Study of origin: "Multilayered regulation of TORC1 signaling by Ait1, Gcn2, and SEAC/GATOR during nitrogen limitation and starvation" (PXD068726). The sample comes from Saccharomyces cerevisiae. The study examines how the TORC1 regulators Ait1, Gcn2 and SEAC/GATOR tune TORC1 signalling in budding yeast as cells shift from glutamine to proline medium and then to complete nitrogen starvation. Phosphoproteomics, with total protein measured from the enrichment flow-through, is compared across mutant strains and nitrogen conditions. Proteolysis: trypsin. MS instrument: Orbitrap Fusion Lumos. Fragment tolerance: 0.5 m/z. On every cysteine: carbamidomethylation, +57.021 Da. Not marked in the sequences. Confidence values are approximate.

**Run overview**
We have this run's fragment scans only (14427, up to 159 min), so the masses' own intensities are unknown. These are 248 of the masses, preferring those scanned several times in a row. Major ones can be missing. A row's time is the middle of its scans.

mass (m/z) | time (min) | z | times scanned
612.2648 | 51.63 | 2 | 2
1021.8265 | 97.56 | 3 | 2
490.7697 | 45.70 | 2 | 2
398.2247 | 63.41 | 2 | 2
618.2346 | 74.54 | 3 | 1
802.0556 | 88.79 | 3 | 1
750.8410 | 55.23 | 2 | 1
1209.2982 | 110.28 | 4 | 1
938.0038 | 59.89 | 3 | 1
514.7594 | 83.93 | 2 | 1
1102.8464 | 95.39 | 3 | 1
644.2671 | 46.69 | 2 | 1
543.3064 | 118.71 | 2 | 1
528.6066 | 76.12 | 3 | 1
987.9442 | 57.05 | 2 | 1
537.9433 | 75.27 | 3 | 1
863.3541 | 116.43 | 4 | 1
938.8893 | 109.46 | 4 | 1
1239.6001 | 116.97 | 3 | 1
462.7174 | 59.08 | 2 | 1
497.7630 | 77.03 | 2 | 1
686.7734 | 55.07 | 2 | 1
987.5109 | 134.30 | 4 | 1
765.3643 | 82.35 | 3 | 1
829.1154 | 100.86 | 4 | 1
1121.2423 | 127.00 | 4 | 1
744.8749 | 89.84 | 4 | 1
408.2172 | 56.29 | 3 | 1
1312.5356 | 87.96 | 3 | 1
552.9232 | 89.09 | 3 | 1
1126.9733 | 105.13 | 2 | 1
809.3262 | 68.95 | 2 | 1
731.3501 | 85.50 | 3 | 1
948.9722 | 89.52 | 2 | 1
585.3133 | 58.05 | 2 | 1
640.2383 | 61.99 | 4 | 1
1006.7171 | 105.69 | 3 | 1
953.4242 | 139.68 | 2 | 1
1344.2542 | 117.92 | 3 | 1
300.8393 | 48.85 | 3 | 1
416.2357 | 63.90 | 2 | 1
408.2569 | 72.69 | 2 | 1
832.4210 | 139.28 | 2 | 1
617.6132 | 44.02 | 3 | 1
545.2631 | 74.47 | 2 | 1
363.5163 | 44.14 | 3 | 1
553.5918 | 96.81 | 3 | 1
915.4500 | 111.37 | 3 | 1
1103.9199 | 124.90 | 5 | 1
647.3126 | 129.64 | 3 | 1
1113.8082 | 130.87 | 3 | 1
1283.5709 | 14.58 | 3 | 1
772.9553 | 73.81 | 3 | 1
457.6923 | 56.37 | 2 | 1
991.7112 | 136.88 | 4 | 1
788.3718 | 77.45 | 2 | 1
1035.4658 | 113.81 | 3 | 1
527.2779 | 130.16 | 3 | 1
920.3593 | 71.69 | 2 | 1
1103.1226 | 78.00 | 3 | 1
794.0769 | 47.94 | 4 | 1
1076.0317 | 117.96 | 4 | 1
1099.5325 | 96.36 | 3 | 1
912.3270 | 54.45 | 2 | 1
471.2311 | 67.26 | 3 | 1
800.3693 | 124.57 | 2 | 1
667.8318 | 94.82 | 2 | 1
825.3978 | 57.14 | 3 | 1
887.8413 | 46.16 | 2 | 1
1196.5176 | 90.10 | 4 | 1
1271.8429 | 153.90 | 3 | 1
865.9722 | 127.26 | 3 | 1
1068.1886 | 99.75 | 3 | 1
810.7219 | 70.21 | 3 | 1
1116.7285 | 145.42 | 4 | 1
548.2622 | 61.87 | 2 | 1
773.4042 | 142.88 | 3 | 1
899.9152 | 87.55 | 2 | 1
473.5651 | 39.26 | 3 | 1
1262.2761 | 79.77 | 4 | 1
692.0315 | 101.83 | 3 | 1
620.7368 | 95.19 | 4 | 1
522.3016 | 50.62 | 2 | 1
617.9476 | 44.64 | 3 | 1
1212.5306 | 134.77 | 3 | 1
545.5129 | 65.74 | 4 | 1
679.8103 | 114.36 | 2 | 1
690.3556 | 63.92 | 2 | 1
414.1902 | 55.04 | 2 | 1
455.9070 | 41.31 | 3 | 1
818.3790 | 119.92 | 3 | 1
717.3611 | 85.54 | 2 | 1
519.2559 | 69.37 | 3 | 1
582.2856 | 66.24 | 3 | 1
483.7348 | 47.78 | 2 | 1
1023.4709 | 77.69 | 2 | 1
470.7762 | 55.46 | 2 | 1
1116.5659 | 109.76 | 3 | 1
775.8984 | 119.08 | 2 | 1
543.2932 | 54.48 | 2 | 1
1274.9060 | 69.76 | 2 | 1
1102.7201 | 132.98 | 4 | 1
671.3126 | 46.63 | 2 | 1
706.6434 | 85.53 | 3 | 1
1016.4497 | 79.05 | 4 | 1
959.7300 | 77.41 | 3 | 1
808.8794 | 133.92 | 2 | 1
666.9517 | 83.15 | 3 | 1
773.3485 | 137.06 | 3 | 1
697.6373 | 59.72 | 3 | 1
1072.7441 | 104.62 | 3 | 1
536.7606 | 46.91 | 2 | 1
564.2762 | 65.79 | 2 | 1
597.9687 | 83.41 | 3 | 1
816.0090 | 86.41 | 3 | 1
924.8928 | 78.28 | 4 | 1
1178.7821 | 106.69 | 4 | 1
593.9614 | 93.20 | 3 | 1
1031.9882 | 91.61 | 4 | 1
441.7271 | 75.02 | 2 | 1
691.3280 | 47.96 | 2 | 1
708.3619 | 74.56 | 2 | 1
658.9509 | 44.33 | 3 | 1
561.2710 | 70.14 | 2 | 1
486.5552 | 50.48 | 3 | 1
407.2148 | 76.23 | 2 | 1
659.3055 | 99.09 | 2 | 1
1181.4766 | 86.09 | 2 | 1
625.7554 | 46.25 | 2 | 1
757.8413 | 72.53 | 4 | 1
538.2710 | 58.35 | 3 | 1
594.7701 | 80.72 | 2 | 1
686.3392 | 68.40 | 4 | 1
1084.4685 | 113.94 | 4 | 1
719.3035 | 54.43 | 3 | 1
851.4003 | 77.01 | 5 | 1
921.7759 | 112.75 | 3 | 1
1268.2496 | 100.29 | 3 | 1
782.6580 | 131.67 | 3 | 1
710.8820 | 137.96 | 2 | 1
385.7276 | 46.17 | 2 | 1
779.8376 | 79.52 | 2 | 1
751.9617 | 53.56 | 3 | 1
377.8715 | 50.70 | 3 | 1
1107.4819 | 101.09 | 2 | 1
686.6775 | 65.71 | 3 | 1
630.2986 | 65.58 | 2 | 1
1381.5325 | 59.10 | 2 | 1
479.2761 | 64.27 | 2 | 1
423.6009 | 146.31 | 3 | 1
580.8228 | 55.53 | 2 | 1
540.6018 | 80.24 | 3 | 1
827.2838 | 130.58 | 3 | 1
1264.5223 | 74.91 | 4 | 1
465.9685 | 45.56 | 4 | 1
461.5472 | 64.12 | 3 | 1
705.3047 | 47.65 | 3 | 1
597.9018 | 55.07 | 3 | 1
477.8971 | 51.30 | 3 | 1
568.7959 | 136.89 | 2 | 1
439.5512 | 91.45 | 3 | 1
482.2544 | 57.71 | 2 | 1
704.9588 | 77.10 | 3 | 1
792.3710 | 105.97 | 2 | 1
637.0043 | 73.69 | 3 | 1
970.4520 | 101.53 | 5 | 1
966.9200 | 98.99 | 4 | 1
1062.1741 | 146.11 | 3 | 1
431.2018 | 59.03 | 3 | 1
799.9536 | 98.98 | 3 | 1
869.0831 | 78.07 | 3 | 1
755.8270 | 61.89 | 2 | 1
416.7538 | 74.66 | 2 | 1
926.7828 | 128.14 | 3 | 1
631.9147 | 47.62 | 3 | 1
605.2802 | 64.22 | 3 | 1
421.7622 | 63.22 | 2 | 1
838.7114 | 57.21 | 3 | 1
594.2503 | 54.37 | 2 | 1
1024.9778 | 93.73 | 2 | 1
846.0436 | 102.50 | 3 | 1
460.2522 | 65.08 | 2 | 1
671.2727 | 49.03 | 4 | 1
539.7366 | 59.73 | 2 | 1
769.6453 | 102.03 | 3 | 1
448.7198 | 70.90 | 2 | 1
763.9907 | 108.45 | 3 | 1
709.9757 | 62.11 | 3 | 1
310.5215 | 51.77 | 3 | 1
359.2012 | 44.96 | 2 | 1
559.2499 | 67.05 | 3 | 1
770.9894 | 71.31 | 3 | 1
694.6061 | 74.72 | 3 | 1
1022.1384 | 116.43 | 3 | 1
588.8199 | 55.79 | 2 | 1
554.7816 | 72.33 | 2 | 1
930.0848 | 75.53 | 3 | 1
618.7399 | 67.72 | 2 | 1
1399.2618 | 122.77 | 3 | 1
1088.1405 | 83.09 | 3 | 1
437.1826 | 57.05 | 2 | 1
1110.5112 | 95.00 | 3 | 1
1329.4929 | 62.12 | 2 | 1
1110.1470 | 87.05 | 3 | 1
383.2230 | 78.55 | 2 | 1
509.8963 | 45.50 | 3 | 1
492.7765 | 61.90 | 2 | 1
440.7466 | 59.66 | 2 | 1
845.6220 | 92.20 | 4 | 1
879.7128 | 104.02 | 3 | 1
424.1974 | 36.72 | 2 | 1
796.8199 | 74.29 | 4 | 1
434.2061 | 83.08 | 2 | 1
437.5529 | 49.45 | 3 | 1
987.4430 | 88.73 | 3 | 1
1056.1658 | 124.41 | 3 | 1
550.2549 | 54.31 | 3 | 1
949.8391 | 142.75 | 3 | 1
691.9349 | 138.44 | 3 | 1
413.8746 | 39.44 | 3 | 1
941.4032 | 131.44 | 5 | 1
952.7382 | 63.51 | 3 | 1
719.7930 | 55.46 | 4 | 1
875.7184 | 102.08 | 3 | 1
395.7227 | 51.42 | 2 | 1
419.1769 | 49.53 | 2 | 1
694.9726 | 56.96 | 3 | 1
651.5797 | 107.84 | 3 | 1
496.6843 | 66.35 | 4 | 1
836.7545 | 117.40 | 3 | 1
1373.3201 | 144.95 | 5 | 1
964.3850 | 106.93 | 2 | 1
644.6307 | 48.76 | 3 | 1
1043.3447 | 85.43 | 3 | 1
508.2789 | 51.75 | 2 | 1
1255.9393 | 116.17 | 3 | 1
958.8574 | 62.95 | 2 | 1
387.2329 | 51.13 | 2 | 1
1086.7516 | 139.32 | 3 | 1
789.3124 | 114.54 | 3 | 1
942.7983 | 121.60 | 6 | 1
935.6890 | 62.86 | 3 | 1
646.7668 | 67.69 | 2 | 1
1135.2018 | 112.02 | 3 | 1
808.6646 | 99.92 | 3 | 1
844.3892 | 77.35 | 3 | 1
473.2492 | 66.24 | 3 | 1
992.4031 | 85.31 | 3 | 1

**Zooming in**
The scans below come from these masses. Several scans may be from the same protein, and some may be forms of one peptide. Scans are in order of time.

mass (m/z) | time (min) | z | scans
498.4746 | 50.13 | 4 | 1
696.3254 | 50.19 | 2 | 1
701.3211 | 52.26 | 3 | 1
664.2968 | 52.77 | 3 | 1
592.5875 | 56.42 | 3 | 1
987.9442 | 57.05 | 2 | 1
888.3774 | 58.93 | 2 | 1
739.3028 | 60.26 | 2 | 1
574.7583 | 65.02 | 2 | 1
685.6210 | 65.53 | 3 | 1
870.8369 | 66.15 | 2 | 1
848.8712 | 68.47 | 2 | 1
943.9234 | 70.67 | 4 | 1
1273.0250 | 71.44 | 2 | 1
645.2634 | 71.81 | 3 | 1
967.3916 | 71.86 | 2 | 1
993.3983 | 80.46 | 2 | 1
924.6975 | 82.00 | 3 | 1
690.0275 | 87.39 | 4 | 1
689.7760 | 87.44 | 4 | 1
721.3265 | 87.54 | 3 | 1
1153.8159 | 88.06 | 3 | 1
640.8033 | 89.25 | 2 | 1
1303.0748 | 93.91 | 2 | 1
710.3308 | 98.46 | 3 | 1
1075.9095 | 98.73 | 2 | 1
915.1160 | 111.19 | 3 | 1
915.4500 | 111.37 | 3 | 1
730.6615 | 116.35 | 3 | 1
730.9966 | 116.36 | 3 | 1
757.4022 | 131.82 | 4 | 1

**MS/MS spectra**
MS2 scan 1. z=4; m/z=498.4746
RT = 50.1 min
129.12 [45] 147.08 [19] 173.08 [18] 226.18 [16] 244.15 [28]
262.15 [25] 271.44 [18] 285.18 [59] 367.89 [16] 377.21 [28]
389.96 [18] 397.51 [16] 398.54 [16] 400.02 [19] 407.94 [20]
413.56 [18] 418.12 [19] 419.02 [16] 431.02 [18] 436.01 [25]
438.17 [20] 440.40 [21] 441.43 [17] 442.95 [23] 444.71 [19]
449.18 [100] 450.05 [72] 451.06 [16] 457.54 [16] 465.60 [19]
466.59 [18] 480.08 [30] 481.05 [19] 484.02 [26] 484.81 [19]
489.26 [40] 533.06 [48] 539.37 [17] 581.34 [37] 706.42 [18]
ID: S(ph)KTSAQM(ox)PPPHENIDDK
Probability correct: 35%
Close rivals: SKTS(ph)AQM(ox)PPPHENIDDK [35%]; SKT(ph)SAQM(ox)PPPHENIDDK [25%]
Source protein: Ammonium transporter MEP2 (MEP2, P41948)
Fragments explained for the first candidate: 533.06 [y9^2], 129.12 [y1-H2O], 581.34 [y10^2], 377.21 [y3], 244.15 [y2-H2O], 484.02 [b4 or y8^2], 262.15 [y2], 147.08 [y1]

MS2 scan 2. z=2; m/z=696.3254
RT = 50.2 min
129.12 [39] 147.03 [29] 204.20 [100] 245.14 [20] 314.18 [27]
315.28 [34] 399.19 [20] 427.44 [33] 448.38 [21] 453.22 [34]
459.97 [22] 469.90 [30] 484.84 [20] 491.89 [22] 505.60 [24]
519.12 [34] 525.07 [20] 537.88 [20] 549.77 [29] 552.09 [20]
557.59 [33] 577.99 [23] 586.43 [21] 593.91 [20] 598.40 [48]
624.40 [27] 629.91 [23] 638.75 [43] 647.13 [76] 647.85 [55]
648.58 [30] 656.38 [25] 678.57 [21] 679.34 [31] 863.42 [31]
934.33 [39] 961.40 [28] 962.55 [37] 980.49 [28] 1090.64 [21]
ID: SRSQSTS(ph)FVQGK
Probability correct: 70%
Close rivals: S(ph)RSQSTSFVQGK [10%]; SRSQS(ph)TSFVQGK [5%]
Source protein: Arf guanine nucleotide exchange factor SYT1 (SYT1, Q06836)
Fragments explained for the first candidate: 204.20 [y2], 129.12 [y1-H2O], 962.55 [b9-H3PO4], 863.42 [b8-H3PO4], 147.03 [y1], 961.40 [b8], 314.18 [b3-NH3 or y3-H2O], 1090.64 [b10-H3PO4]

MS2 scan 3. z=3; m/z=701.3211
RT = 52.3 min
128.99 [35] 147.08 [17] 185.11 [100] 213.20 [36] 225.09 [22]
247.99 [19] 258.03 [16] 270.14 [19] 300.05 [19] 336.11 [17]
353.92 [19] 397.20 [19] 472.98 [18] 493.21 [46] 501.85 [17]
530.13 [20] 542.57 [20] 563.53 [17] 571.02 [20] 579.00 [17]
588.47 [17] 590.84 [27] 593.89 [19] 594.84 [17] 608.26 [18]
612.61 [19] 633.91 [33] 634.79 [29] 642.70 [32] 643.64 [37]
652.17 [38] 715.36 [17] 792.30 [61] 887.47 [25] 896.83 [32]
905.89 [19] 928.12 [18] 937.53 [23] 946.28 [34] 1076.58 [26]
ID: IVGNTDAEKNST(ph)PSDASSTK
Probability correct: 75%
Close rivals: IVGNTDAEKNS(ph)TPSDASSTK [20%]
Source protein: Ammonium transporter MEP2 (MEP2, P41948)
Fragments explained for the first candidate: 185.11 [a2], 792.30 [y8], 493.21 [y5], 652.17 [y12^2], 213.20 [b2], 128.99 [y1-H2O], 946.28 [y19-H3PO4^2], 247.99 [y2], 270.14 [b3], 928.12 [b18^2], 608.26 [y6], 501.85 [y14^3], 147.08 [y1]

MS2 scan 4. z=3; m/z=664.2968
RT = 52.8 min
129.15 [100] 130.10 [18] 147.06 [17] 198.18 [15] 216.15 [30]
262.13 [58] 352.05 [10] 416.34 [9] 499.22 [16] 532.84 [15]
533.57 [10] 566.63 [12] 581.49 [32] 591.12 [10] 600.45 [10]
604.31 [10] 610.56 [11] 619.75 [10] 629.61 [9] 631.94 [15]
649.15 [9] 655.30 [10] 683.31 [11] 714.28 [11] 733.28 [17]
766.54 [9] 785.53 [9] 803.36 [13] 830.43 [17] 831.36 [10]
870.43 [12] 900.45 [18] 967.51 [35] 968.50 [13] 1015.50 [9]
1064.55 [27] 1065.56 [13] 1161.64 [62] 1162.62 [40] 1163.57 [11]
ID: SKTS(ph)AQM(ox)PPPHENIDDK
Probability correct: 45%
Close rivals: SKT(ph)SAQM(ox)PPPHENIDDK [45%]; S(ph)KTSAQM(ox)PPPHENIDDK [10%]
Source protein: Ammonium transporter MEP2 (MEP2, P41948)
Fragments explained for the first candidate: 129.15 [y1-H2O], 1161.64 [y10], 262.13 [y2], 1162.62 [y10+i], 967.51 [y8], 581.49 [y10^2], 216.15 [b2], 1064.55 [y9], 830.43 [b7], 147.06 [y1], 733.28 [y6], 198.18 [b2-H2O], 532.84 [y9^2], 631.94 [prec-H3PO4^3], 1065.56 [y9+i], 968.50 [y8+i], 870.43 [y7], 683.31 [b6], 831.36 [b7+i], 604.31 [y5]

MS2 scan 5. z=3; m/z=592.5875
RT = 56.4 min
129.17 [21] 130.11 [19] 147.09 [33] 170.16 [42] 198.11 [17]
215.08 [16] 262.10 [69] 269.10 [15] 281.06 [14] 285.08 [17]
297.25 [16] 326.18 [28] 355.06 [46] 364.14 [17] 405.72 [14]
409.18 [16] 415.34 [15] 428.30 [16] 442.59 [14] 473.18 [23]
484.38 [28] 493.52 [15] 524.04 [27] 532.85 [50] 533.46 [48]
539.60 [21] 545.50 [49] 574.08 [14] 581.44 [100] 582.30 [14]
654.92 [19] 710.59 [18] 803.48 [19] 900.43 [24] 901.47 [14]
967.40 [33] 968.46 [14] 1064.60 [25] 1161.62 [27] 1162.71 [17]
ID: TS(ph)AQM(ox)PPPHENIDDK
Probability correct: 80%
Close rivals: T(ph)SAQM(ox)PPPHENIDDK [20%]
Source protein: Ammonium transporter MEP2 (MEP2, P41948)
Fragments explained for the first candidate: 581.44 [y10^2], 262.10 [y2], 532.85 [y9^2], 967.40 [y8], 147.09 [y1], 484.38 [y8^2], 1161.62 [y10], 1064.60 [y9], 473.18 [y4-NH3 or b9-H3PO4^2], 129.17 [y1-H2O], 654.92 [y11^2], 1162.71 [y10+i], 269.10 [b2], 968.46 [y8+i]

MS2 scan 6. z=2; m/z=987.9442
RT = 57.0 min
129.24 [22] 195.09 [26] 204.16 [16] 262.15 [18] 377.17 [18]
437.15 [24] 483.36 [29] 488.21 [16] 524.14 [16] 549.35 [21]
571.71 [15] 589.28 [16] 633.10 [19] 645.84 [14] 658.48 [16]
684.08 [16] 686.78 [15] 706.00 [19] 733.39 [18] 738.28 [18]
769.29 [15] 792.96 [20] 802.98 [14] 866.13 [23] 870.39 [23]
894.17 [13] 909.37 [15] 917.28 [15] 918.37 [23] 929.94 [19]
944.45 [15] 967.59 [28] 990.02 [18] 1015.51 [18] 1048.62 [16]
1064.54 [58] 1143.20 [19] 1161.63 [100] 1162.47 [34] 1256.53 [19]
ID: S(ph)KTSAQMPPPHENIDDK
Probability correct: 60%
Close rivals: SKTS(ph)AQMPPPHENIDDK [25%]; SKT(ph)SAQMPPPHENIDDK [15%]
Source protein: Ammonium transporter MEP2 (MEP2, P41948)
Fragments explained for the first candidate: 1161.63 [y10], 1064.54 [y9], 1162.47 [y10+i], 967.59 [y8], 870.39 [y7], 866.13 [b16-H3PO4^2], 129.24 [y1-H2O], 262.15 [y2], 377.17 [y3], 733.39 [y6]

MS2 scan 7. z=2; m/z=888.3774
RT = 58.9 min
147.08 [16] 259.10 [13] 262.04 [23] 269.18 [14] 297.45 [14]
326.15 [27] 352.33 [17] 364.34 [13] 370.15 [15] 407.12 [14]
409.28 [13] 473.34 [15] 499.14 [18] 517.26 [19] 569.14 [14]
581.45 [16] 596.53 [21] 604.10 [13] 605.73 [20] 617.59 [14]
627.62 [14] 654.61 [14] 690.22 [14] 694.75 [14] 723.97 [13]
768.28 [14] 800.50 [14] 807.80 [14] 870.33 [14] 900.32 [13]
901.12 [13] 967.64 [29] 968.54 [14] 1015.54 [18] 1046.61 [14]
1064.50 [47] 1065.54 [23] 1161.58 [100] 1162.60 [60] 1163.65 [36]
ID: TS(ph)AQM(ox)PPPHENIDDK
Probability correct: 50%
Close rivals: T(ph)SAQM(ox)PPPHENIDDK [45%]
Source protein: Ammonium transporter MEP2 (MEP2, P41948)
Fragments explained for the first candidate: 1161.58 [y10], 1162.60 [y10+i], 1064.50 [y9], 967.64 [y8], 1065.54 [y9+i], 262.04 [y2], 517.26 [b5-H3PO4], 581.45 [y10^2], 147.08 [y1], 473.34 [b9-H3PO4^2 or y4-NH3], 370.15 [b4-H3PO4], 968.54 [y8+i], 269.18 [b2], 870.33 [y7], 604.10 [y5]

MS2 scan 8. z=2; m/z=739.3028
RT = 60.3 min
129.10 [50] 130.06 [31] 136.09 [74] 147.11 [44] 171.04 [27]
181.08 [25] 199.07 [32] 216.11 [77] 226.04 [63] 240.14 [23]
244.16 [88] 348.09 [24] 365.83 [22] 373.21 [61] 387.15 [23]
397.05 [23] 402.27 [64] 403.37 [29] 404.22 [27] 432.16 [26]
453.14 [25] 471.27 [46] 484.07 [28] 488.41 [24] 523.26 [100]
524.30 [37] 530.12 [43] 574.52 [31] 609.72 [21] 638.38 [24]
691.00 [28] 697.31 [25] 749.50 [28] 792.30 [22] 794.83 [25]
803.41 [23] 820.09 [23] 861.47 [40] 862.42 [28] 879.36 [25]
ID: NEEQSSFSS(ph)PSAK
Probability correct: 90%
Close rivals: NEEQSSFS(ph)SPSAK [5%]
Source protein: Actin cytoskeleton-regulatory complex protein PAN1 (PAN1, P32521)
Fragments explained for the first candidate: 244.16 [b2], 216.11 [a2], 402.27 [y4], 226.04 [b2-H2O], 373.21 [b3], 129.10 [y1-H2O], 471.27 [y5-H3PO4], 147.11 [y1], 484.07 [b4-NH3], 879.36 [y9-H3PO4], 638.38 [y6-H2O], 803.41 [y7], 792.30 [y8-H3PO4]

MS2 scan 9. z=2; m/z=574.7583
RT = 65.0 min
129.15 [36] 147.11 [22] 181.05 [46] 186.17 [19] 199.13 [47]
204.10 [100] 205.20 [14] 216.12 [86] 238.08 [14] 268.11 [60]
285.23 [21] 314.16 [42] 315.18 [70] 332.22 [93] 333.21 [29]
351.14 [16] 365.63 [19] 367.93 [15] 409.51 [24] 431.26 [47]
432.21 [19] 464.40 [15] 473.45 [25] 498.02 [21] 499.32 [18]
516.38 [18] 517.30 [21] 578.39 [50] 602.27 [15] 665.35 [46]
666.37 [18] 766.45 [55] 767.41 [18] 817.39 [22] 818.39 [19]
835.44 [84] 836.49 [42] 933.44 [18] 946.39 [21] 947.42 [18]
ID: SQS(ph)TSFVQGK
Probability correct: 98%
Close rivals: nothing close
Source protein: Arf guanine nucleotide exchange factor SYT1 (SYT1, Q06836)
Peaks accounted for: 204.10 [y2], 332.22 [y3], 216.12 [b2], 835.44 [y8-H3PO4], 315.18 [y3-NH3], 766.45 [y7], 578.39 [y5], 431.26 [y4], 199.13 [b2-NH3], 665.35 [y6], 836.49 [y8-H3PO4+i], 314.16 [y3-H2O], 129.15 [y1-H2O], 817.39 [b7], 147.11 [y1], 285.23 [b3-H3PO4], 432.21 [y4+i], 186.17 [y2-H2O], 933.44 [y8], 666.37 [y6+i], 767.41 [y7+i]

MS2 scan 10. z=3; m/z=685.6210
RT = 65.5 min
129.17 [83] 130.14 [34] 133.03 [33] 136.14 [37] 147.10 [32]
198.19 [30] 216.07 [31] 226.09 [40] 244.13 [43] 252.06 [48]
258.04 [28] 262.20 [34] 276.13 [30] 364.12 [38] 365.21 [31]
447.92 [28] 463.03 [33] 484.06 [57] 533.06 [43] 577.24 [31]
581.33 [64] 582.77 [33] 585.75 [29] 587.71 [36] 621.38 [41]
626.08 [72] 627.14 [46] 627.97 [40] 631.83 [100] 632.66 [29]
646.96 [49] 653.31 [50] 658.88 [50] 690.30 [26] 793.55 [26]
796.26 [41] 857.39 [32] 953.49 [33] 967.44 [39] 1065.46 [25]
ID: S(ph)KTS(ph)AQMPPPHENIDDK
Probability correct: 35%
Close rivals: SKT(ph)S(ph)AQMPPPHENIDDK [25%]; S(ph)KT(ph)SAQMPPPHENIDDK [25%]
Source protein: Ammonium transporter MEP2 (MEP2, P41948)
Fragments explained for the first candidate: 129.17 [y1-H2O], 581.33 [y10^2], 484.06 [y8^2], 653.31 [prec-H3PO4^3], 646.96 [y11^2], 533.06 [y9^2], 796.26 [b7-H3PO4], 967.44 [y8], 262.20 [y2], 147.10 [y1], 198.19 [b2-H3PO4], 447.92 [b7^2]

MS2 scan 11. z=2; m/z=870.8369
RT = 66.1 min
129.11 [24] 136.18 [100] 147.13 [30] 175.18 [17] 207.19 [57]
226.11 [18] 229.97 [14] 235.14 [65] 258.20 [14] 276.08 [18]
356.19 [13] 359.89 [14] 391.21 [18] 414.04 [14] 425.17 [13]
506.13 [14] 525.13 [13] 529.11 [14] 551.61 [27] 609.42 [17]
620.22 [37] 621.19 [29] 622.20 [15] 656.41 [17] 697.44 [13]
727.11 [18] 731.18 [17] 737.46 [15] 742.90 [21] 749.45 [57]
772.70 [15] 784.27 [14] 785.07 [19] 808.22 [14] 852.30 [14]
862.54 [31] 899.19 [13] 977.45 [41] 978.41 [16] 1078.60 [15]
ID: YASS(ph)SSTDIENDDEK
Probability correct: 35%
Close rivals: YASSS(ph)STDIENDDEK [30%]; YAS(ph)SSSTDIENDDEK [20%]; YASSSS(ph)TDIENDDEK [15%]
Source protein: DNA damage response protein kinase DUN1 (DUN1, P39009)
Fragments explained for the first candidate: 235.14 [b2], 207.19 [a2], 749.45 [y6], 977.45 [y8], 620.22 [y5], 147.13 [y1], 129.11 [y1-H2O], 391.21 [y3 or b4-H3PO4], 276.08 [y2], 978.41 [y8+i], 1078.60 [y9], 506.13 [y4], 258.20 [y2-H2O]

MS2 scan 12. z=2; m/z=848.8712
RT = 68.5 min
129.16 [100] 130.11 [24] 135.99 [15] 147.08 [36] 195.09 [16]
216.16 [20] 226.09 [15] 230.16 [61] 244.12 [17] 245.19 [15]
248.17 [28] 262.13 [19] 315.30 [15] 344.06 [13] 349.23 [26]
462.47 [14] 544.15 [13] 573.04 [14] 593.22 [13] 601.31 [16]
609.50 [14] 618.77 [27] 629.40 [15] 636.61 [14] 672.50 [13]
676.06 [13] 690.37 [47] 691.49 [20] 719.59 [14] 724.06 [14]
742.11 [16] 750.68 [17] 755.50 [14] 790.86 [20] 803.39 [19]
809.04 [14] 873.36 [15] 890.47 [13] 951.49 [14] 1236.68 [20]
ID: TQS(ph)S(ph)KDSIGGNITTK
Probability correct: 40%
Close rivals: TQSS(ph)KDS(ph)IGGNITTK [15%]; TQS(ph)SKDS(ph)IGGNITTK [15%]; T(ph)QSS(ph)KDSIGGNITTK [10%]
Source protein: Probable phospholipid-transporting ATPase DNF3 (DNF3, Q12674), if the peptide is right
Fragments explained for the first candidate: 129.16 [y1-H2O], 230.16 [b2], 690.37 [y7], 147.08 [y1], 248.17 [y2], 349.23 [y3], 691.49 [y7+i], 803.39 [y8], 890.47 [y9]

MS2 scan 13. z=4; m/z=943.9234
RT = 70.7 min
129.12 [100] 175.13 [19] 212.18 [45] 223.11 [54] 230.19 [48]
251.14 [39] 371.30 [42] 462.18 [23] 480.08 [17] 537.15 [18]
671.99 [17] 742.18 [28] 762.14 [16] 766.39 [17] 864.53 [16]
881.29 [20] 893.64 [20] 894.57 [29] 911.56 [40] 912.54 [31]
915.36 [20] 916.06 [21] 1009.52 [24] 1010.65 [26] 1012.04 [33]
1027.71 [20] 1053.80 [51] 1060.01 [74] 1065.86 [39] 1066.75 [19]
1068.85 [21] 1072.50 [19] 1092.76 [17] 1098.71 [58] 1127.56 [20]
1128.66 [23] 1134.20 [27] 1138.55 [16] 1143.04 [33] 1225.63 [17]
ID: SYTKPTSTENRNGDENQLDGDSHSEPSLSSS(ph)PVR isolated at M+1
Probability correct: 55%
Close rivals: SYTKPTSTENRNGDENQLDGDSHSEPSLSS(ph)SPVR isolated at M+1 [15%]; SYTKPTSTENRNGDENQLDGDSHSEPSLS(ph)SSPVR isolated at M+1 [10%]; SYTKPTSTENRNGDENQLDGDSHSEPS(ph)LSSSPVR isolated at M+1 [5%]
Source protein: Serine/threonine-protein kinase PSK1 (PSK1, P31374)
Fragments explained for the first candidate: 223.11 [a2], 371.30 [y3], 911.56 [y9-H3PO4], 251.14 [b2], 1065.86 [y29^3 or y30-H3PO4^3], 894.57 [y8-H2O], 1009.52 [y9], 462.18 [b4-H2O], 1127.56 [y11-H3PO4], 175.13 [y1], 1225.63 [y11], 480.08 [b4], 1138.55 [y10]

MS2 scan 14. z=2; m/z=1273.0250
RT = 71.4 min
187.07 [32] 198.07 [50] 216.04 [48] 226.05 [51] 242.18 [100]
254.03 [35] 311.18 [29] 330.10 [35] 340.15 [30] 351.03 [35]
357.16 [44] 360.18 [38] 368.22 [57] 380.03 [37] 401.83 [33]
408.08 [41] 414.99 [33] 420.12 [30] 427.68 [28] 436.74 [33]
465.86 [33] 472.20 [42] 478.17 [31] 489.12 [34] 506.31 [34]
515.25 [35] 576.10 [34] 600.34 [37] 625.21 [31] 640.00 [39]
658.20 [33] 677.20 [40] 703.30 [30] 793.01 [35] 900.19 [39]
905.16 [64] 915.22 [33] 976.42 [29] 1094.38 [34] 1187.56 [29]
ID: ADIQSSTFTNDDDDDNNTSNNNK
Probability correct: 90%
Close rivals: nothing close
Source protein: Phosphate system positive regulatory protein PHO81 (PHO81, P17442)
Peaks accounted for: 905.16 [y8], 357.16 [y3-H2O], 677.20 [y6], 515.25 [b5], 489.12 [y4], 576.10 [y5], 187.07 [b2], 703.30 [b7]

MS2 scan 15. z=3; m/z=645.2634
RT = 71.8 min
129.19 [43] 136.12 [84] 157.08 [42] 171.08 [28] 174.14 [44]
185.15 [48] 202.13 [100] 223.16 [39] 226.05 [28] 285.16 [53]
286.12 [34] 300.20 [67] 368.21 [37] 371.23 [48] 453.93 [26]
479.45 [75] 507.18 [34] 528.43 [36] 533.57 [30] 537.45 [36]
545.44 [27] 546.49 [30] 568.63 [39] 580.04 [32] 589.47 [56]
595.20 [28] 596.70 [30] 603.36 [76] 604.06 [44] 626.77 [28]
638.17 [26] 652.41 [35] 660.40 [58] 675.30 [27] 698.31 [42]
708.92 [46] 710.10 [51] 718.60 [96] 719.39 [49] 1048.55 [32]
ID: NSTPS(ph)DAS(ph)STKNTDHIV
Probability correct: 15%
Close rivals: NSTPS(ph)DASS(ph)TKNTDHIV [15%]; NST(ph)PSDAS(ph)STKNTDHIV [10%]; NST(ph)PSDASS(ph)TKNTDHIV [10%]
Source protein: Ammonium transporter MEP2 (MEP2, P41948), if the peptide is right
Fragments explained for the first candidate: 202.13 [b2], 174.14 [a2], 698.31 [y6], 568.63 [b15^3], 368.21 [y3], 626.77 [y11^2 or b12-H3PO4^2], 675.30 [y12-H2O^2]

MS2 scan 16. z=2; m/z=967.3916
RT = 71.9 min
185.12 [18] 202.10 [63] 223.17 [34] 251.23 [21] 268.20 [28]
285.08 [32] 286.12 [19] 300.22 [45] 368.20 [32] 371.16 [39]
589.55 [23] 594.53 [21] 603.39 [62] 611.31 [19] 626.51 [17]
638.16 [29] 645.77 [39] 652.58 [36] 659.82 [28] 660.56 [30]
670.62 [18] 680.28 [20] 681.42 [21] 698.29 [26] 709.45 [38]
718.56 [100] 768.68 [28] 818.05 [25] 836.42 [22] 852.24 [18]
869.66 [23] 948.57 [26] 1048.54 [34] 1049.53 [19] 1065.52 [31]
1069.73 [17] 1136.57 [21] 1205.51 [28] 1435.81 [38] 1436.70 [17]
ID: NST(ph)PSDASS(ph)TKNTDHIV
Probability correct: 10%
Close rivals: NSTPS(ph)DASS(ph)TKNTDHIV [10%]; NSTPSDAS(ph)S(ph)TKNTDHIV [10%]; NST(ph)PSDAS(ph)STKNTDHIV [10%]
Source protein: Ammonium transporter MEP2 (MEP2, P41948), if the peptide is right
Fragments explained for the first candidate: 202.10 [b2], 285.08 [b3-H3PO4], 368.20 [y3], 698.29 [y6], 818.05 [y15-H3PO4^2], 681.42 [y6-NH3], 680.28 [y6-H2O], 185.12 [b2-NH3], 852.24 [b15^2]

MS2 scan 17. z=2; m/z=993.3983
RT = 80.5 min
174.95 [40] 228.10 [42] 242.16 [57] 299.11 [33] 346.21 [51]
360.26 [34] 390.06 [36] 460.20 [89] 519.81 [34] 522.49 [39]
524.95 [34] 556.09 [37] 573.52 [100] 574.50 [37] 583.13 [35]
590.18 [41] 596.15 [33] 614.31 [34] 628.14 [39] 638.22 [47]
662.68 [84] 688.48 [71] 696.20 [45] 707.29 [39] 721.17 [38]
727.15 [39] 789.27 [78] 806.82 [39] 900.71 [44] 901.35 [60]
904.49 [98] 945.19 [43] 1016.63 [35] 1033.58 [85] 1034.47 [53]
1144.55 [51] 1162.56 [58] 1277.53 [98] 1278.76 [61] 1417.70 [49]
ID: AGLNDS(ph)ADEEDTDINGNR
Probability correct: 99%
Close rivals: nothing close
Source protein: Mitochondrial distribution and morphology protein 36 (MDM36, Q06820)
Peaks accounted for: 904.49 [y8], 1277.53 [y11], 460.20 [y4], 1033.58 [y9], 789.27 [y7], 688.48 [y6], 1162.56 [y10], 242.16 [b3], 1034.47 [y9+i], 346.21 [y3], 638.22 [b6]

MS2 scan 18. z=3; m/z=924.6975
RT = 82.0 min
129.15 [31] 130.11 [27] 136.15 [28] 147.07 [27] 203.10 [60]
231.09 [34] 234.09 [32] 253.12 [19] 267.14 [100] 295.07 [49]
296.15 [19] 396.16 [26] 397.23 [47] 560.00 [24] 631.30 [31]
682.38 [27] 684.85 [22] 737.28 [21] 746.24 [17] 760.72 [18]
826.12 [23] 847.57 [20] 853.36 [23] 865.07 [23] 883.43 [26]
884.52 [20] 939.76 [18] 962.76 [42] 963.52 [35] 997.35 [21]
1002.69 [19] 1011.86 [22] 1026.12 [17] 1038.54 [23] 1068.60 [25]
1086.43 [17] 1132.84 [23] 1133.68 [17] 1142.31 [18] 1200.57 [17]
ID: M(ox)FTSTS(ph)PRNSS(ph)SLDSDHDAYYSK
Probability correct: 15%
Close rivals: M(ox)FTSTS(ph)PRNS(ph)SSLDSDHDAYYSK [15%]; M(ox)FTSTS(ph)PRNSSS(ph)LDSDHDAYYSK [10%]; M(ox)FTS(ph)TS(ph)PRNSSSLDSDHDAYYSK [5%]
Source protein: Dicarboxylic amino acid permease (DIP5, P53388), if the peptide is right
Fragments explained for the first candidate: 267.14 [a2], 295.07 [b2], 397.23 [y3], 962.76 [y16^2], 234.09 [y2], 631.30 [y5], 129.15 [y1-H2O], 136.15 [immonium Y], 147.07 [y1], 883.43 [y7], 396.16 [b3], 560.00 [b9^2], 1011.86 [y17^2], 746.24 [y6], 1200.57 [y10]

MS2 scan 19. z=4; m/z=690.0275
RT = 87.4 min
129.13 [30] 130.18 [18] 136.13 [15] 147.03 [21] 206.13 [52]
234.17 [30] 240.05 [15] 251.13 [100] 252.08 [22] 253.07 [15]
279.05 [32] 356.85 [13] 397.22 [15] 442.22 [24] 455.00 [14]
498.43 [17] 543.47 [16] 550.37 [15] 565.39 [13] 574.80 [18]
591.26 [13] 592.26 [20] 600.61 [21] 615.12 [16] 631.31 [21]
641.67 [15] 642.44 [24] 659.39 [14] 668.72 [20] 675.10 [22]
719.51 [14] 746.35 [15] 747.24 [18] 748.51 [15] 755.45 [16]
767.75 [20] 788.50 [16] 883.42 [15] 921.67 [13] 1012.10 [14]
ID: MFTSTS(ph)PRNSS(ph)SLDSDHDAYYSK isolated at M+1
Probability correct: 10%
Close rivals: MFTSTS(ph)PRNSSS(ph)LDSDHDAYYSK isolated at M+1 [10%]; MFTSTS(ph)PRNS(ph)SSLDSDHDAYYSK isolated at M+1 [10%]; MFTS(ph)TS(ph)PRNSSSLDSDHDAYYSK isolated at M+1 [10%]
Source protein: Dicarboxylic amino acid permease (DIP5, P53388), if the peptide is right
Fragments explained for the first candidate: 251.13 [a2], 279.05 [b2], 234.17 [y2], 129.13 [y1-H2O], 442.22 [y7^2], 631.31 [y5], 147.03 [y1], 543.47 [y9^2], 883.42 [y7], 136.13 [immonium Y], 397.22 [y3], 746.35 [y6]

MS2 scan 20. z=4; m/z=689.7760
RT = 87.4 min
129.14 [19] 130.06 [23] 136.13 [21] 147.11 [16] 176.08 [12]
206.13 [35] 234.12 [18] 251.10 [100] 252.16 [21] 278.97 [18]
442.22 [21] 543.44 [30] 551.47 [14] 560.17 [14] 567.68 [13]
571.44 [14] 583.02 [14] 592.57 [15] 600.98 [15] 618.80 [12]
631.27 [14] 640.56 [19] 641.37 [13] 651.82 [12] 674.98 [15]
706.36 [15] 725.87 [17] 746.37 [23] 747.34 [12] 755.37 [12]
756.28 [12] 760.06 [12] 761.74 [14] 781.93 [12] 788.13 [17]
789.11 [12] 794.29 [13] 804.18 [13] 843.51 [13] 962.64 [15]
ID: MFTSTS(ph)PRNSS(ph)SLDSDHDAYYSK
Probability correct: 10%
Close rivals: MFTSTS(ph)PRNS(ph)SSLDSDHDAYYSK [10%]; MFTSTS(ph)PRNSSS(ph)LDSDHDAYYSK [10%]; MFTSTS(ph)PRNSSSLDS(ph)DHDAYYSK [10%]
Source protein: Dicarboxylic amino acid permease (DIP5, P53388), if the peptide is right
Fragments explained for the first candidate: 251.10 [a2], 543.44 [y9^2], 746.37 [y6], 130.06 [y1-NH3], 442.22 [y7^2], 136.13 [immonium Y], 234.12 [y2], 278.97 [b2], 147.11 [y1], 962.64 [y17-H3PO4^2 or y16^2], 631.27 [y5], 560.17 [y4], 747.34 [y6+i]

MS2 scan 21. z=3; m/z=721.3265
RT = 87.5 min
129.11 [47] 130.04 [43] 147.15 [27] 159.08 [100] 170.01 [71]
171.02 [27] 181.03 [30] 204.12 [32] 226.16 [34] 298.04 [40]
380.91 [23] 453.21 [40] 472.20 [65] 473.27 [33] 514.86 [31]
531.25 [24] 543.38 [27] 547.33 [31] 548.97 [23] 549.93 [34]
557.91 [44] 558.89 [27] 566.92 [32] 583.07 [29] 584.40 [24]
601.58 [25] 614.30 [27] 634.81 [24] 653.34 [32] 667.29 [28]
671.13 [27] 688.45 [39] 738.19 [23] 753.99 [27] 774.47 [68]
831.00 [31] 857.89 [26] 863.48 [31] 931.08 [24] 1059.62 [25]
ID: WQSSS(ph)PAAHTEGELEPIDK
Probability correct: 50%
Close rivals: WQSS(ph)SPAAHTEGELEPIDK [20%]; WQS(ph)SSPAAHTEGELEPIDK [15%]
Source protein: Bud site selection protein 27 (BUD27, P43573)
Fragments explained for the first candidate: 159.08 [immonium W], 472.20 [y4], 129.11 [y1-H2O], 688.45 [prec-H3PO4^3], 583.07 [b11-H3PO4^2], 753.99 [y14^2], 147.15 [y1], 584.40 [y5-NH3 or y17-H3PO4^3], 634.81 [y11^2]

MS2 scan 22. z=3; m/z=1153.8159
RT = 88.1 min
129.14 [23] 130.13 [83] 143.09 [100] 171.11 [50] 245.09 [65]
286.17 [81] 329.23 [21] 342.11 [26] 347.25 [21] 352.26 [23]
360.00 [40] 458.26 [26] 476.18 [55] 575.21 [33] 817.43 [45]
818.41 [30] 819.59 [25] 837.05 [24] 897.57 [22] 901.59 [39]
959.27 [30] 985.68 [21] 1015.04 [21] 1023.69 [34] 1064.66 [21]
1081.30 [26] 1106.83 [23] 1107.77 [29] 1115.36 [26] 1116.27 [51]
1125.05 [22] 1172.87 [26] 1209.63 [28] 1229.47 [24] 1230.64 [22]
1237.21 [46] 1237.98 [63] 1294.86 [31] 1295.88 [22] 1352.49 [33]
ID: GLDEDEDDGWS(ph)DEDESNNRVAVDNKVEEAK
Probability correct: 99%
Close rivals: nothing close
Source protein: Actin cytoskeleton-regulatory complex protein PAN1 (PAN1, P32521)
Peaks accounted for: 143.09 [a2], 286.17 [b3], 476.18 [y4], 171.11 [b2], 1237.21 [y22-H3PO4^2], 817.43 [y7], 901.59 [y16^2], 1023.69 [y18^2], 575.21 [y5], 1294.86 [y23-H3PO4^2], 959.27 [y17^2], 818.41 [y7+i], 1081.30 [y19^2 or b19-H3PO4^2], 1115.36 [b10-NH3 or y20-H3PO4^2], 837.05 [y15^2], 129.14 [y1-H2O], 352.26 [y6^2], 347.25 [y3], 329.23 [y3-H2O]

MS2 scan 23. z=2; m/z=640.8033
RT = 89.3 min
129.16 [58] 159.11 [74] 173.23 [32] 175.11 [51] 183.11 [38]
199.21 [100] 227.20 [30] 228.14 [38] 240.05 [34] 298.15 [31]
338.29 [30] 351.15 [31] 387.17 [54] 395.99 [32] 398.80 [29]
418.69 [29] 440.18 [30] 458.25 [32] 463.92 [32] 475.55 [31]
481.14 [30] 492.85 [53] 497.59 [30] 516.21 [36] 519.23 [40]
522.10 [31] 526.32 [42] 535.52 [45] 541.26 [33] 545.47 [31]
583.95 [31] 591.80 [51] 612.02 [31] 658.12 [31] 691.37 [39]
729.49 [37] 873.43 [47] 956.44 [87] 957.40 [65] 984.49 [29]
ID: ILT(ph)GSVNEPDR
Probability correct: 90%
Close rivals: nothing close
Source protein: Polyamine transporter 1 (TPO1, Q07824)
Peaks accounted for: 199.21 [a2], 956.44 [y9-H3PO4], 957.40 [y9-H3PO4+i], 387.17 [y3], 591.80 [prec-H3PO4^2], 175.11 [y1], 873.43 [y8], 729.49 [y6], 516.21 [y4], 227.20 [b2]

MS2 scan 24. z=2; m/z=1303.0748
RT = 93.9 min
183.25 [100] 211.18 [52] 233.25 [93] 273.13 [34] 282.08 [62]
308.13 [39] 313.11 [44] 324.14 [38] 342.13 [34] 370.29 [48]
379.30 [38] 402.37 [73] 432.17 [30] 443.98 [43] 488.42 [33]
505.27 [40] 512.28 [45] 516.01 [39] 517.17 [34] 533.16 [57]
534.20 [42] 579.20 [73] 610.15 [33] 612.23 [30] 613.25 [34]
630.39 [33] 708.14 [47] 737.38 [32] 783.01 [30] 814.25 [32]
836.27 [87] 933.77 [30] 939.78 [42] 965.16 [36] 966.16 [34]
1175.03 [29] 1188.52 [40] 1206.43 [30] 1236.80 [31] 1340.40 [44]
ID: LFGTNPIAET(ph)EESGNEKEEESSK
Probability correct: 60%
Close rivals: LFGTNPIAETEES(ph)GNEKEEESSK [30%]
Source protein: Nucleolar protein 12 (NOP12, Q08208)
Fragments explained for the first candidate: 836.27 [y7], 579.20 [y5], 533.16 [b5], 708.14 [y6], 965.16 [b18-H3PO4^2 or y8], 814.25 [b8], 432.17 [y4-H2O], 783.01 [y14-H3PO4^2], 612.23 [b6-H2O], 1206.43 [y11-NH3]

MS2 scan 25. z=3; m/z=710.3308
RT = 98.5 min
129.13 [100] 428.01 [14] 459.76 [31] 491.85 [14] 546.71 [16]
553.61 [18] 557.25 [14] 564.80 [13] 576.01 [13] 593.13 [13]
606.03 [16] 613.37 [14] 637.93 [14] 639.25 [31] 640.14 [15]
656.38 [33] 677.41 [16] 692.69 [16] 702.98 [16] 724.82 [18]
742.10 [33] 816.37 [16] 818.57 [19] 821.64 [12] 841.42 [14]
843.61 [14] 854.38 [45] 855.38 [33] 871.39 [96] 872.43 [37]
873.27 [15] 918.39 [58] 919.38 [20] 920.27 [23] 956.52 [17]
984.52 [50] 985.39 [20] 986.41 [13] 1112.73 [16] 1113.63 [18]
ID: DLRVEEEIKPLDDM(ox)DS(ph)K isolated at M+1
Probability correct: 99%
Close rivals: nothing close
Source protein: Choline transporter (HNM1, P19807)
Peaks accounted for: 129.13 [y1-H2O], 871.39 [b7], 984.52 [b8], 854.38 [b7-NH3], 639.25 [y16-H3PO4^3], 459.76 [y8-H3PO4^2], 985.39 [b8+i], 1112.73 [b9], 677.41 [prec-H3PO4^3], 557.25 [b9^2], 841.42 [b14-H2O^2], 613.37 [b5], 593.13 [y5-H3PO4], 576.01 [y4]

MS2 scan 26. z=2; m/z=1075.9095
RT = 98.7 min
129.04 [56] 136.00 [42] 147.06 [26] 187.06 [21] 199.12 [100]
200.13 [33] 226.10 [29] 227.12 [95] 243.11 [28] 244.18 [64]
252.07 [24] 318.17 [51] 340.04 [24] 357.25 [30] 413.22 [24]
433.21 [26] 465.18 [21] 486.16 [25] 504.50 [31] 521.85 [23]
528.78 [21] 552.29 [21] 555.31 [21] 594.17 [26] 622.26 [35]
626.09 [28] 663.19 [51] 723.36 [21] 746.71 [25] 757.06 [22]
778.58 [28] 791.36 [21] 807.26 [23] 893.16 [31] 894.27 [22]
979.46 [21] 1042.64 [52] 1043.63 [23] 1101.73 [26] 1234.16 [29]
ID: ILENIS(ph)DDDYDDDDDGNK
Probability correct: 85%
Close rivals: nothing close
Source protein: Bud site selection protein 27 (BUD27, P43573)
Peaks accounted for: 199.12 [a2], 227.12 [b2], 129.04 [y1-H2O], 318.17 [y3], 663.19 [y6], 136.00 [immonium Y], 893.16 [y8], 243.11 [y2-H2O], 433.21 [y4], 147.06 [y1], 894.27 [y8+i], 528.78 [y9^2], 555.31 [a5]

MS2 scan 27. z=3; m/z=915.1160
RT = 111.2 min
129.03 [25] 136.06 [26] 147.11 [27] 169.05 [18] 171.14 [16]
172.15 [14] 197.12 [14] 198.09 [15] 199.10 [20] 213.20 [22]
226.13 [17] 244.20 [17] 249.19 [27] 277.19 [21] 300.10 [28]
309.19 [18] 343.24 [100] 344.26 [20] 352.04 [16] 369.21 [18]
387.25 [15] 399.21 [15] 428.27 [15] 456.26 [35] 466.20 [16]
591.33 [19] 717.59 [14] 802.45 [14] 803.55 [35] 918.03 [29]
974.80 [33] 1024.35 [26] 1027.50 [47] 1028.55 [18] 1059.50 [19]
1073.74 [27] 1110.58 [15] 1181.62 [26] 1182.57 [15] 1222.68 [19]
ID: GNQSLVVLTESKGEYENET(ph)ELPVK
Probability correct: 65%
Close rivals: GNQSLVVLTES(ph)KGEYENETELPVK [20%]; GNQSLVVLT(ph)ESKGEYENETELPVK [10%]
Source protein: Aminotriazole resistance protein (ATR1, P13090)
Fragments explained for the first candidate: 343.24 [y3], 456.26 [y4], 803.55 [b15^2], 974.80 [y17-H3PO4^2], 918.03 [y16-H3PO4^2], 300.10 [b3], 147.11 [y1], 136.06 [immonium Y], 1024.35 [y18-H3PO4^2 or b10-NH3], 129.03 [y1-H2O], 1222.68 [y21^2], 369.21 [b4-H2O], 387.25 [b4], 399.21 [y7-H3PO4^2], 1110.58 [b11-H2O]

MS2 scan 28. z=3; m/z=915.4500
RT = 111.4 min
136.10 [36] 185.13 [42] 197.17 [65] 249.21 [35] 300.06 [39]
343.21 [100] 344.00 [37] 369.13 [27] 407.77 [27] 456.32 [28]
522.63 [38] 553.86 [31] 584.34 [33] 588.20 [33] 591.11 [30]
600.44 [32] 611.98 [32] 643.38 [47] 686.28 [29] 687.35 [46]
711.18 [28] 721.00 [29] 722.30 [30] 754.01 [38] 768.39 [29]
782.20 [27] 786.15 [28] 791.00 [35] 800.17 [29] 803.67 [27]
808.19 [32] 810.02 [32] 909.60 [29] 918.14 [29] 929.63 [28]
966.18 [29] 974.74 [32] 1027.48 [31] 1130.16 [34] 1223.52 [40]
ID: GNQSLVVLT(ph)ESKGEYENETELPVK isolated at M+1
Probability correct: 40%
Close rivals: GNQSLVVLTES(ph)KGEYENETELPVK isolated at M+1 [35%]; GNQS(ph)LVVLTESKGEYENETELPVK isolated at M+1 [10%]
Source protein: Aminotriazole resistance protein (ATR1, P13090)
Fragments explained for the first candidate: 343.21 [y3], 300.06 [b3], 136.10 [immonium Y], 1130.16 [y20-H3PO4^2], 974.74 [y17-H3PO4^2], 768.39 [y13^2], 918.14 [y16-H3PO4^2], 686.28 [y6], 456.32 [y4], 929.63 [y8], 369.13 [b4-H2O]

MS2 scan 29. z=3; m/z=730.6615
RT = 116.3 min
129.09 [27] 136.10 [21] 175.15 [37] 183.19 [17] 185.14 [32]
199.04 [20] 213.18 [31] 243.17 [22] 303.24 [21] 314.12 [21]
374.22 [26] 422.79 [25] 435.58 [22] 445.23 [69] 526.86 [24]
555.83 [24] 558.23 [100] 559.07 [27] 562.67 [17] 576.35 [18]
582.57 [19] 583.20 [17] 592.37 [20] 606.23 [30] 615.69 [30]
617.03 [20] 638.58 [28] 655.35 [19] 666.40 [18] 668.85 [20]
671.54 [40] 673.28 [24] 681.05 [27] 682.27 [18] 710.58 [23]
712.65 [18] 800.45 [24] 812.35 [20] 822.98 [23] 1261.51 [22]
ID: IVTYDES(ph)EDEEEILAAQR
Probability correct: 85%
Close rivals: IVTY(ph)DESEDEEEILAAQR [10%]
Source protein: Inner kinetochore subunit MIF2 (MIF2, P35201)
Fragments explained for the first candidate: 558.23 [y5], 445.23 [y4], 671.54 [y6], 175.15 [y1], 185.14 [a2], 213.18 [b2], 559.07 [y5+i], 374.22 [y3], 800.45 [y7], 1261.51 [b10], 136.10 [immonium Y], 303.24 [y2], 314.12 [b3], 592.37 [b5], 582.57 [b10-H3PO4^2]

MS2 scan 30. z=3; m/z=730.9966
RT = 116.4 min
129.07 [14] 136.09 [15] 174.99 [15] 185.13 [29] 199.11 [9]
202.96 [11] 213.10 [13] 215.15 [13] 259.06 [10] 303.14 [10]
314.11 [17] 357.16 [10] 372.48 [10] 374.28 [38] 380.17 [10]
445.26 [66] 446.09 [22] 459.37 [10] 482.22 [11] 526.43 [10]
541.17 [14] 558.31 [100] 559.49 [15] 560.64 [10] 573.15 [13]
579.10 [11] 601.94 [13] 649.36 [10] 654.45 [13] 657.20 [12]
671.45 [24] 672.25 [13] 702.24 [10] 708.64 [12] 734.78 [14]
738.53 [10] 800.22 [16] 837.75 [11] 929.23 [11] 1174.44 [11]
ID: IVTY(ph)DESEDEEEILAAQR isolated at M+1
Probability correct: 45%
Close rivals: IVTYDES(ph)EDEEEILAAQR isolated at M+1 [40%]; IVT(ph)YDESEDEEEILAAQR isolated at M+1 [15%]
Source protein: Inner kinetochore subunit MIF2 (MIF2, P35201)
Fragments explained for the first candidate: 558.31 [y5], 445.26 [y4], 374.28 [y3], 185.13 [a2], 671.45 [y6], 446.09 [y4+i], 314.11 [b3], 800.22 [y7], 559.49 [y5+i], 174.99 [y1], 541.17 [y5-NH3], 213.10 [b2], 929.23 [y8], 303.14 [y2], 357.16 [y3-NH3]

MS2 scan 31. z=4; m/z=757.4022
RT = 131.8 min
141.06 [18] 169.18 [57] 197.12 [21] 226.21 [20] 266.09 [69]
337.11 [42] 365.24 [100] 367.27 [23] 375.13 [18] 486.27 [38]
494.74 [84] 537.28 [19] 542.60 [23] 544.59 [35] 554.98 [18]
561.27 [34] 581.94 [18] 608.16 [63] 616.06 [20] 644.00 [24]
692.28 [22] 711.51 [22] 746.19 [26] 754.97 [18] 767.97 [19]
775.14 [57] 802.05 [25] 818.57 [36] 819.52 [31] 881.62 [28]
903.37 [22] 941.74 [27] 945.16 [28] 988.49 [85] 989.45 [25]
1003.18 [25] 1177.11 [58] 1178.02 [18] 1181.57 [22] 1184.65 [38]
ID: APPVTAAPLPSVT(ph)PVPPAVPVPQANTSNEK
Probability correct: 65%
Close rivals: APPVTAAPLPS(ph)VTPVPPAVPVPQANTSNEK [25%]
Source protein: Actin cytoskeleton-regulatory complex protein PAN1 (PAN1, P32521)
Fragments explained for the first candidate: 365.24 [b4], 988.49 [y9], 494.74 [y9^2], 266.09 [b3], 608.16 [b7], 775.14 [y15^2], 169.18 [b2], 1184.65 [y11], 818.57 [b9], 544.59 [y10^2], 989.45 [y9+i], 692.28 [y6], 537.28 [b6], 141.06 [a2]

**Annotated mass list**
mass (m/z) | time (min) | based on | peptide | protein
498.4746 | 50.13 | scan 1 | S(ph)KTSAQM(ox)PPPHENIDDK (site uncertain) | MEP2
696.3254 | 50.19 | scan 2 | SRSQSTS(ph)FVQGK (site uncertain) | SYT1
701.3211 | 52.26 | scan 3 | IVGNTDAEKNST(ph)PSDASSTK (site uncertain) | MEP2
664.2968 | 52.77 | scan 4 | SKTS(ph)AQM(ox)PPPHENIDDK (site uncertain) | MEP2
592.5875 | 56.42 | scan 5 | TS(ph)AQM(ox)PPPHENIDDK (site uncertain) | MEP2
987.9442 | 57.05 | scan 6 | S(ph)KTSAQMPPPHENIDDK (site uncertain) | MEP2
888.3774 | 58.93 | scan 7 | TS(ph)AQM(ox)PPPHENIDDK (site uncertain) | MEP2
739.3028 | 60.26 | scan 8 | NEEQSSFSS(ph)PSAK (site uncertain) | PAN1
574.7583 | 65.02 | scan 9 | SQS(ph)TSFVQGK | SYT1
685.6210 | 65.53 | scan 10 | S(ph)KTS(ph)AQMPPPHENIDDK (site uncertain) | MEP2
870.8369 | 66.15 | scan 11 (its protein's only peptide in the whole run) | YASS(ph)SSTDIENDDEK (site uncertain) | DUN1 (rests on one peptide)
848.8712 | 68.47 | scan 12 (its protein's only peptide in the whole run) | TQS(ph)S(ph)KDSIGGNITTK (only a guess) | DNF3, if the peptide is right (rests on one peptide)
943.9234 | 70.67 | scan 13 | SYTKPTSTENRNGDENQLDGDSHSEPSLSSS(ph)PVR isolated at M+1 (site uncertain) | PSK1
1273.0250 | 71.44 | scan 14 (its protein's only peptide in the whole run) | ADIQSSTFTNDDDDDNNTSNNNK | PHO81 (rests on one peptide)
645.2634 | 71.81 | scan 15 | NSTPS(ph)DAS(ph)STKNTDHIV (only a guess) | MEP2, if the peptide is right
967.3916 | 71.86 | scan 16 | NST(ph)PSDASS(ph)TKNTDHIV (only a guess) | MEP2, if the peptide is right
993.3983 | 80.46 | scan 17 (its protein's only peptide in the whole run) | AGLNDS(ph)ADEEDTDINGNR | MDM36 (rests on one peptide)
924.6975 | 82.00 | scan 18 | M(ox)FTSTS(ph)PRNSS(ph)SLDSDHDAYYSK (only a guess) | DIP5, if the peptide is right
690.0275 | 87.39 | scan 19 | MFTSTS(ph)PRNSS(ph)SLDSDHDAYYSK isolated at M+1 (only a guess) | DIP5, if the peptide is right
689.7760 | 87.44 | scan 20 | MFTSTS(ph)PRNSS(ph)SLDSDHDAYYSK (only a guess) | DIP5, if the peptide is right
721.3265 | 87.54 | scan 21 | WQSSS(ph)PAAHTEGELEPIDK (site uncertain) | BUD27
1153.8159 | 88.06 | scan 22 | GLDEDEDDGWS(ph)DEDESNNRVAVDNKVEEAK | PAN1
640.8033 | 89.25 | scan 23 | ILT(ph)GSVNEPDR | TPO1
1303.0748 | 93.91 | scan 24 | LFGTNPIAET(ph)EESGNEKEEESSK (site uncertain) | NOP12
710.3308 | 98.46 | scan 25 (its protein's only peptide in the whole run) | DLRVEEEIKPLDDM(ox)DS(ph)K isolated at M+1 | HNM1 (rests on one peptide)
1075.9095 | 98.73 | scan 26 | ILENIS(ph)DDDYDDDDDGNK | BUD27
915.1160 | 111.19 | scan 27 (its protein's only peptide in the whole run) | GNQSLVVLTESKGEYENET(ph)ELPVK (site uncertain) | ATR1 (rests on one peptide)
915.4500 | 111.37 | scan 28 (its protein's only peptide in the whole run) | GNQSLVVLT(ph)ESKGEYENETELPVK isolated at M+1 (site uncertain) | ATR1 (rests on one peptide)
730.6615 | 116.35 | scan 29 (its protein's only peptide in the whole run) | IVTYDES(ph)EDEEEILAAQR (site uncertain) | MIF2 (rests on one peptide)
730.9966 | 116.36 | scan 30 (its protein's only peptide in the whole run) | IVTY(ph)DESEDEEEILAAQR isolated at M+1 (site uncertain) | MIF2 (rests on one peptide)
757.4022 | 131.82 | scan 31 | APPVTAAPLPSVT(ph)PVPPAVPVPQANTSNEK (site uncertain) | PAN1

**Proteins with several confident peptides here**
- Scans 1, 3, 4, 5, 6, 7 and 10: 3 peptides of Ammonium transporter MEP2 (MEP2, P41948). These scans cover residues 457-493 of its 499 residues. Scans 15 and 16 may belong here too.
- Scans 2 and 9: 2 peptides of Arf guanine nucleotide exchange factor SYT1 (SYT1, Q06836). These scans cover residues 352-363 of its 1226 residues.
- Scans 8, 22 and 31: 3 peptides of Actin cytoskeleton-regulatory complex protein PAN1 (PAN1, P32521). These scans cover residues 740-752, 1271-1300 and 1309-1338 of its 1480 residues.
- Scans 21 and 26: 2 peptides of Bud site selection protein 27 (BUD27, P43573). These scans cover residues 575-592 and 757-775 of its 796 residues.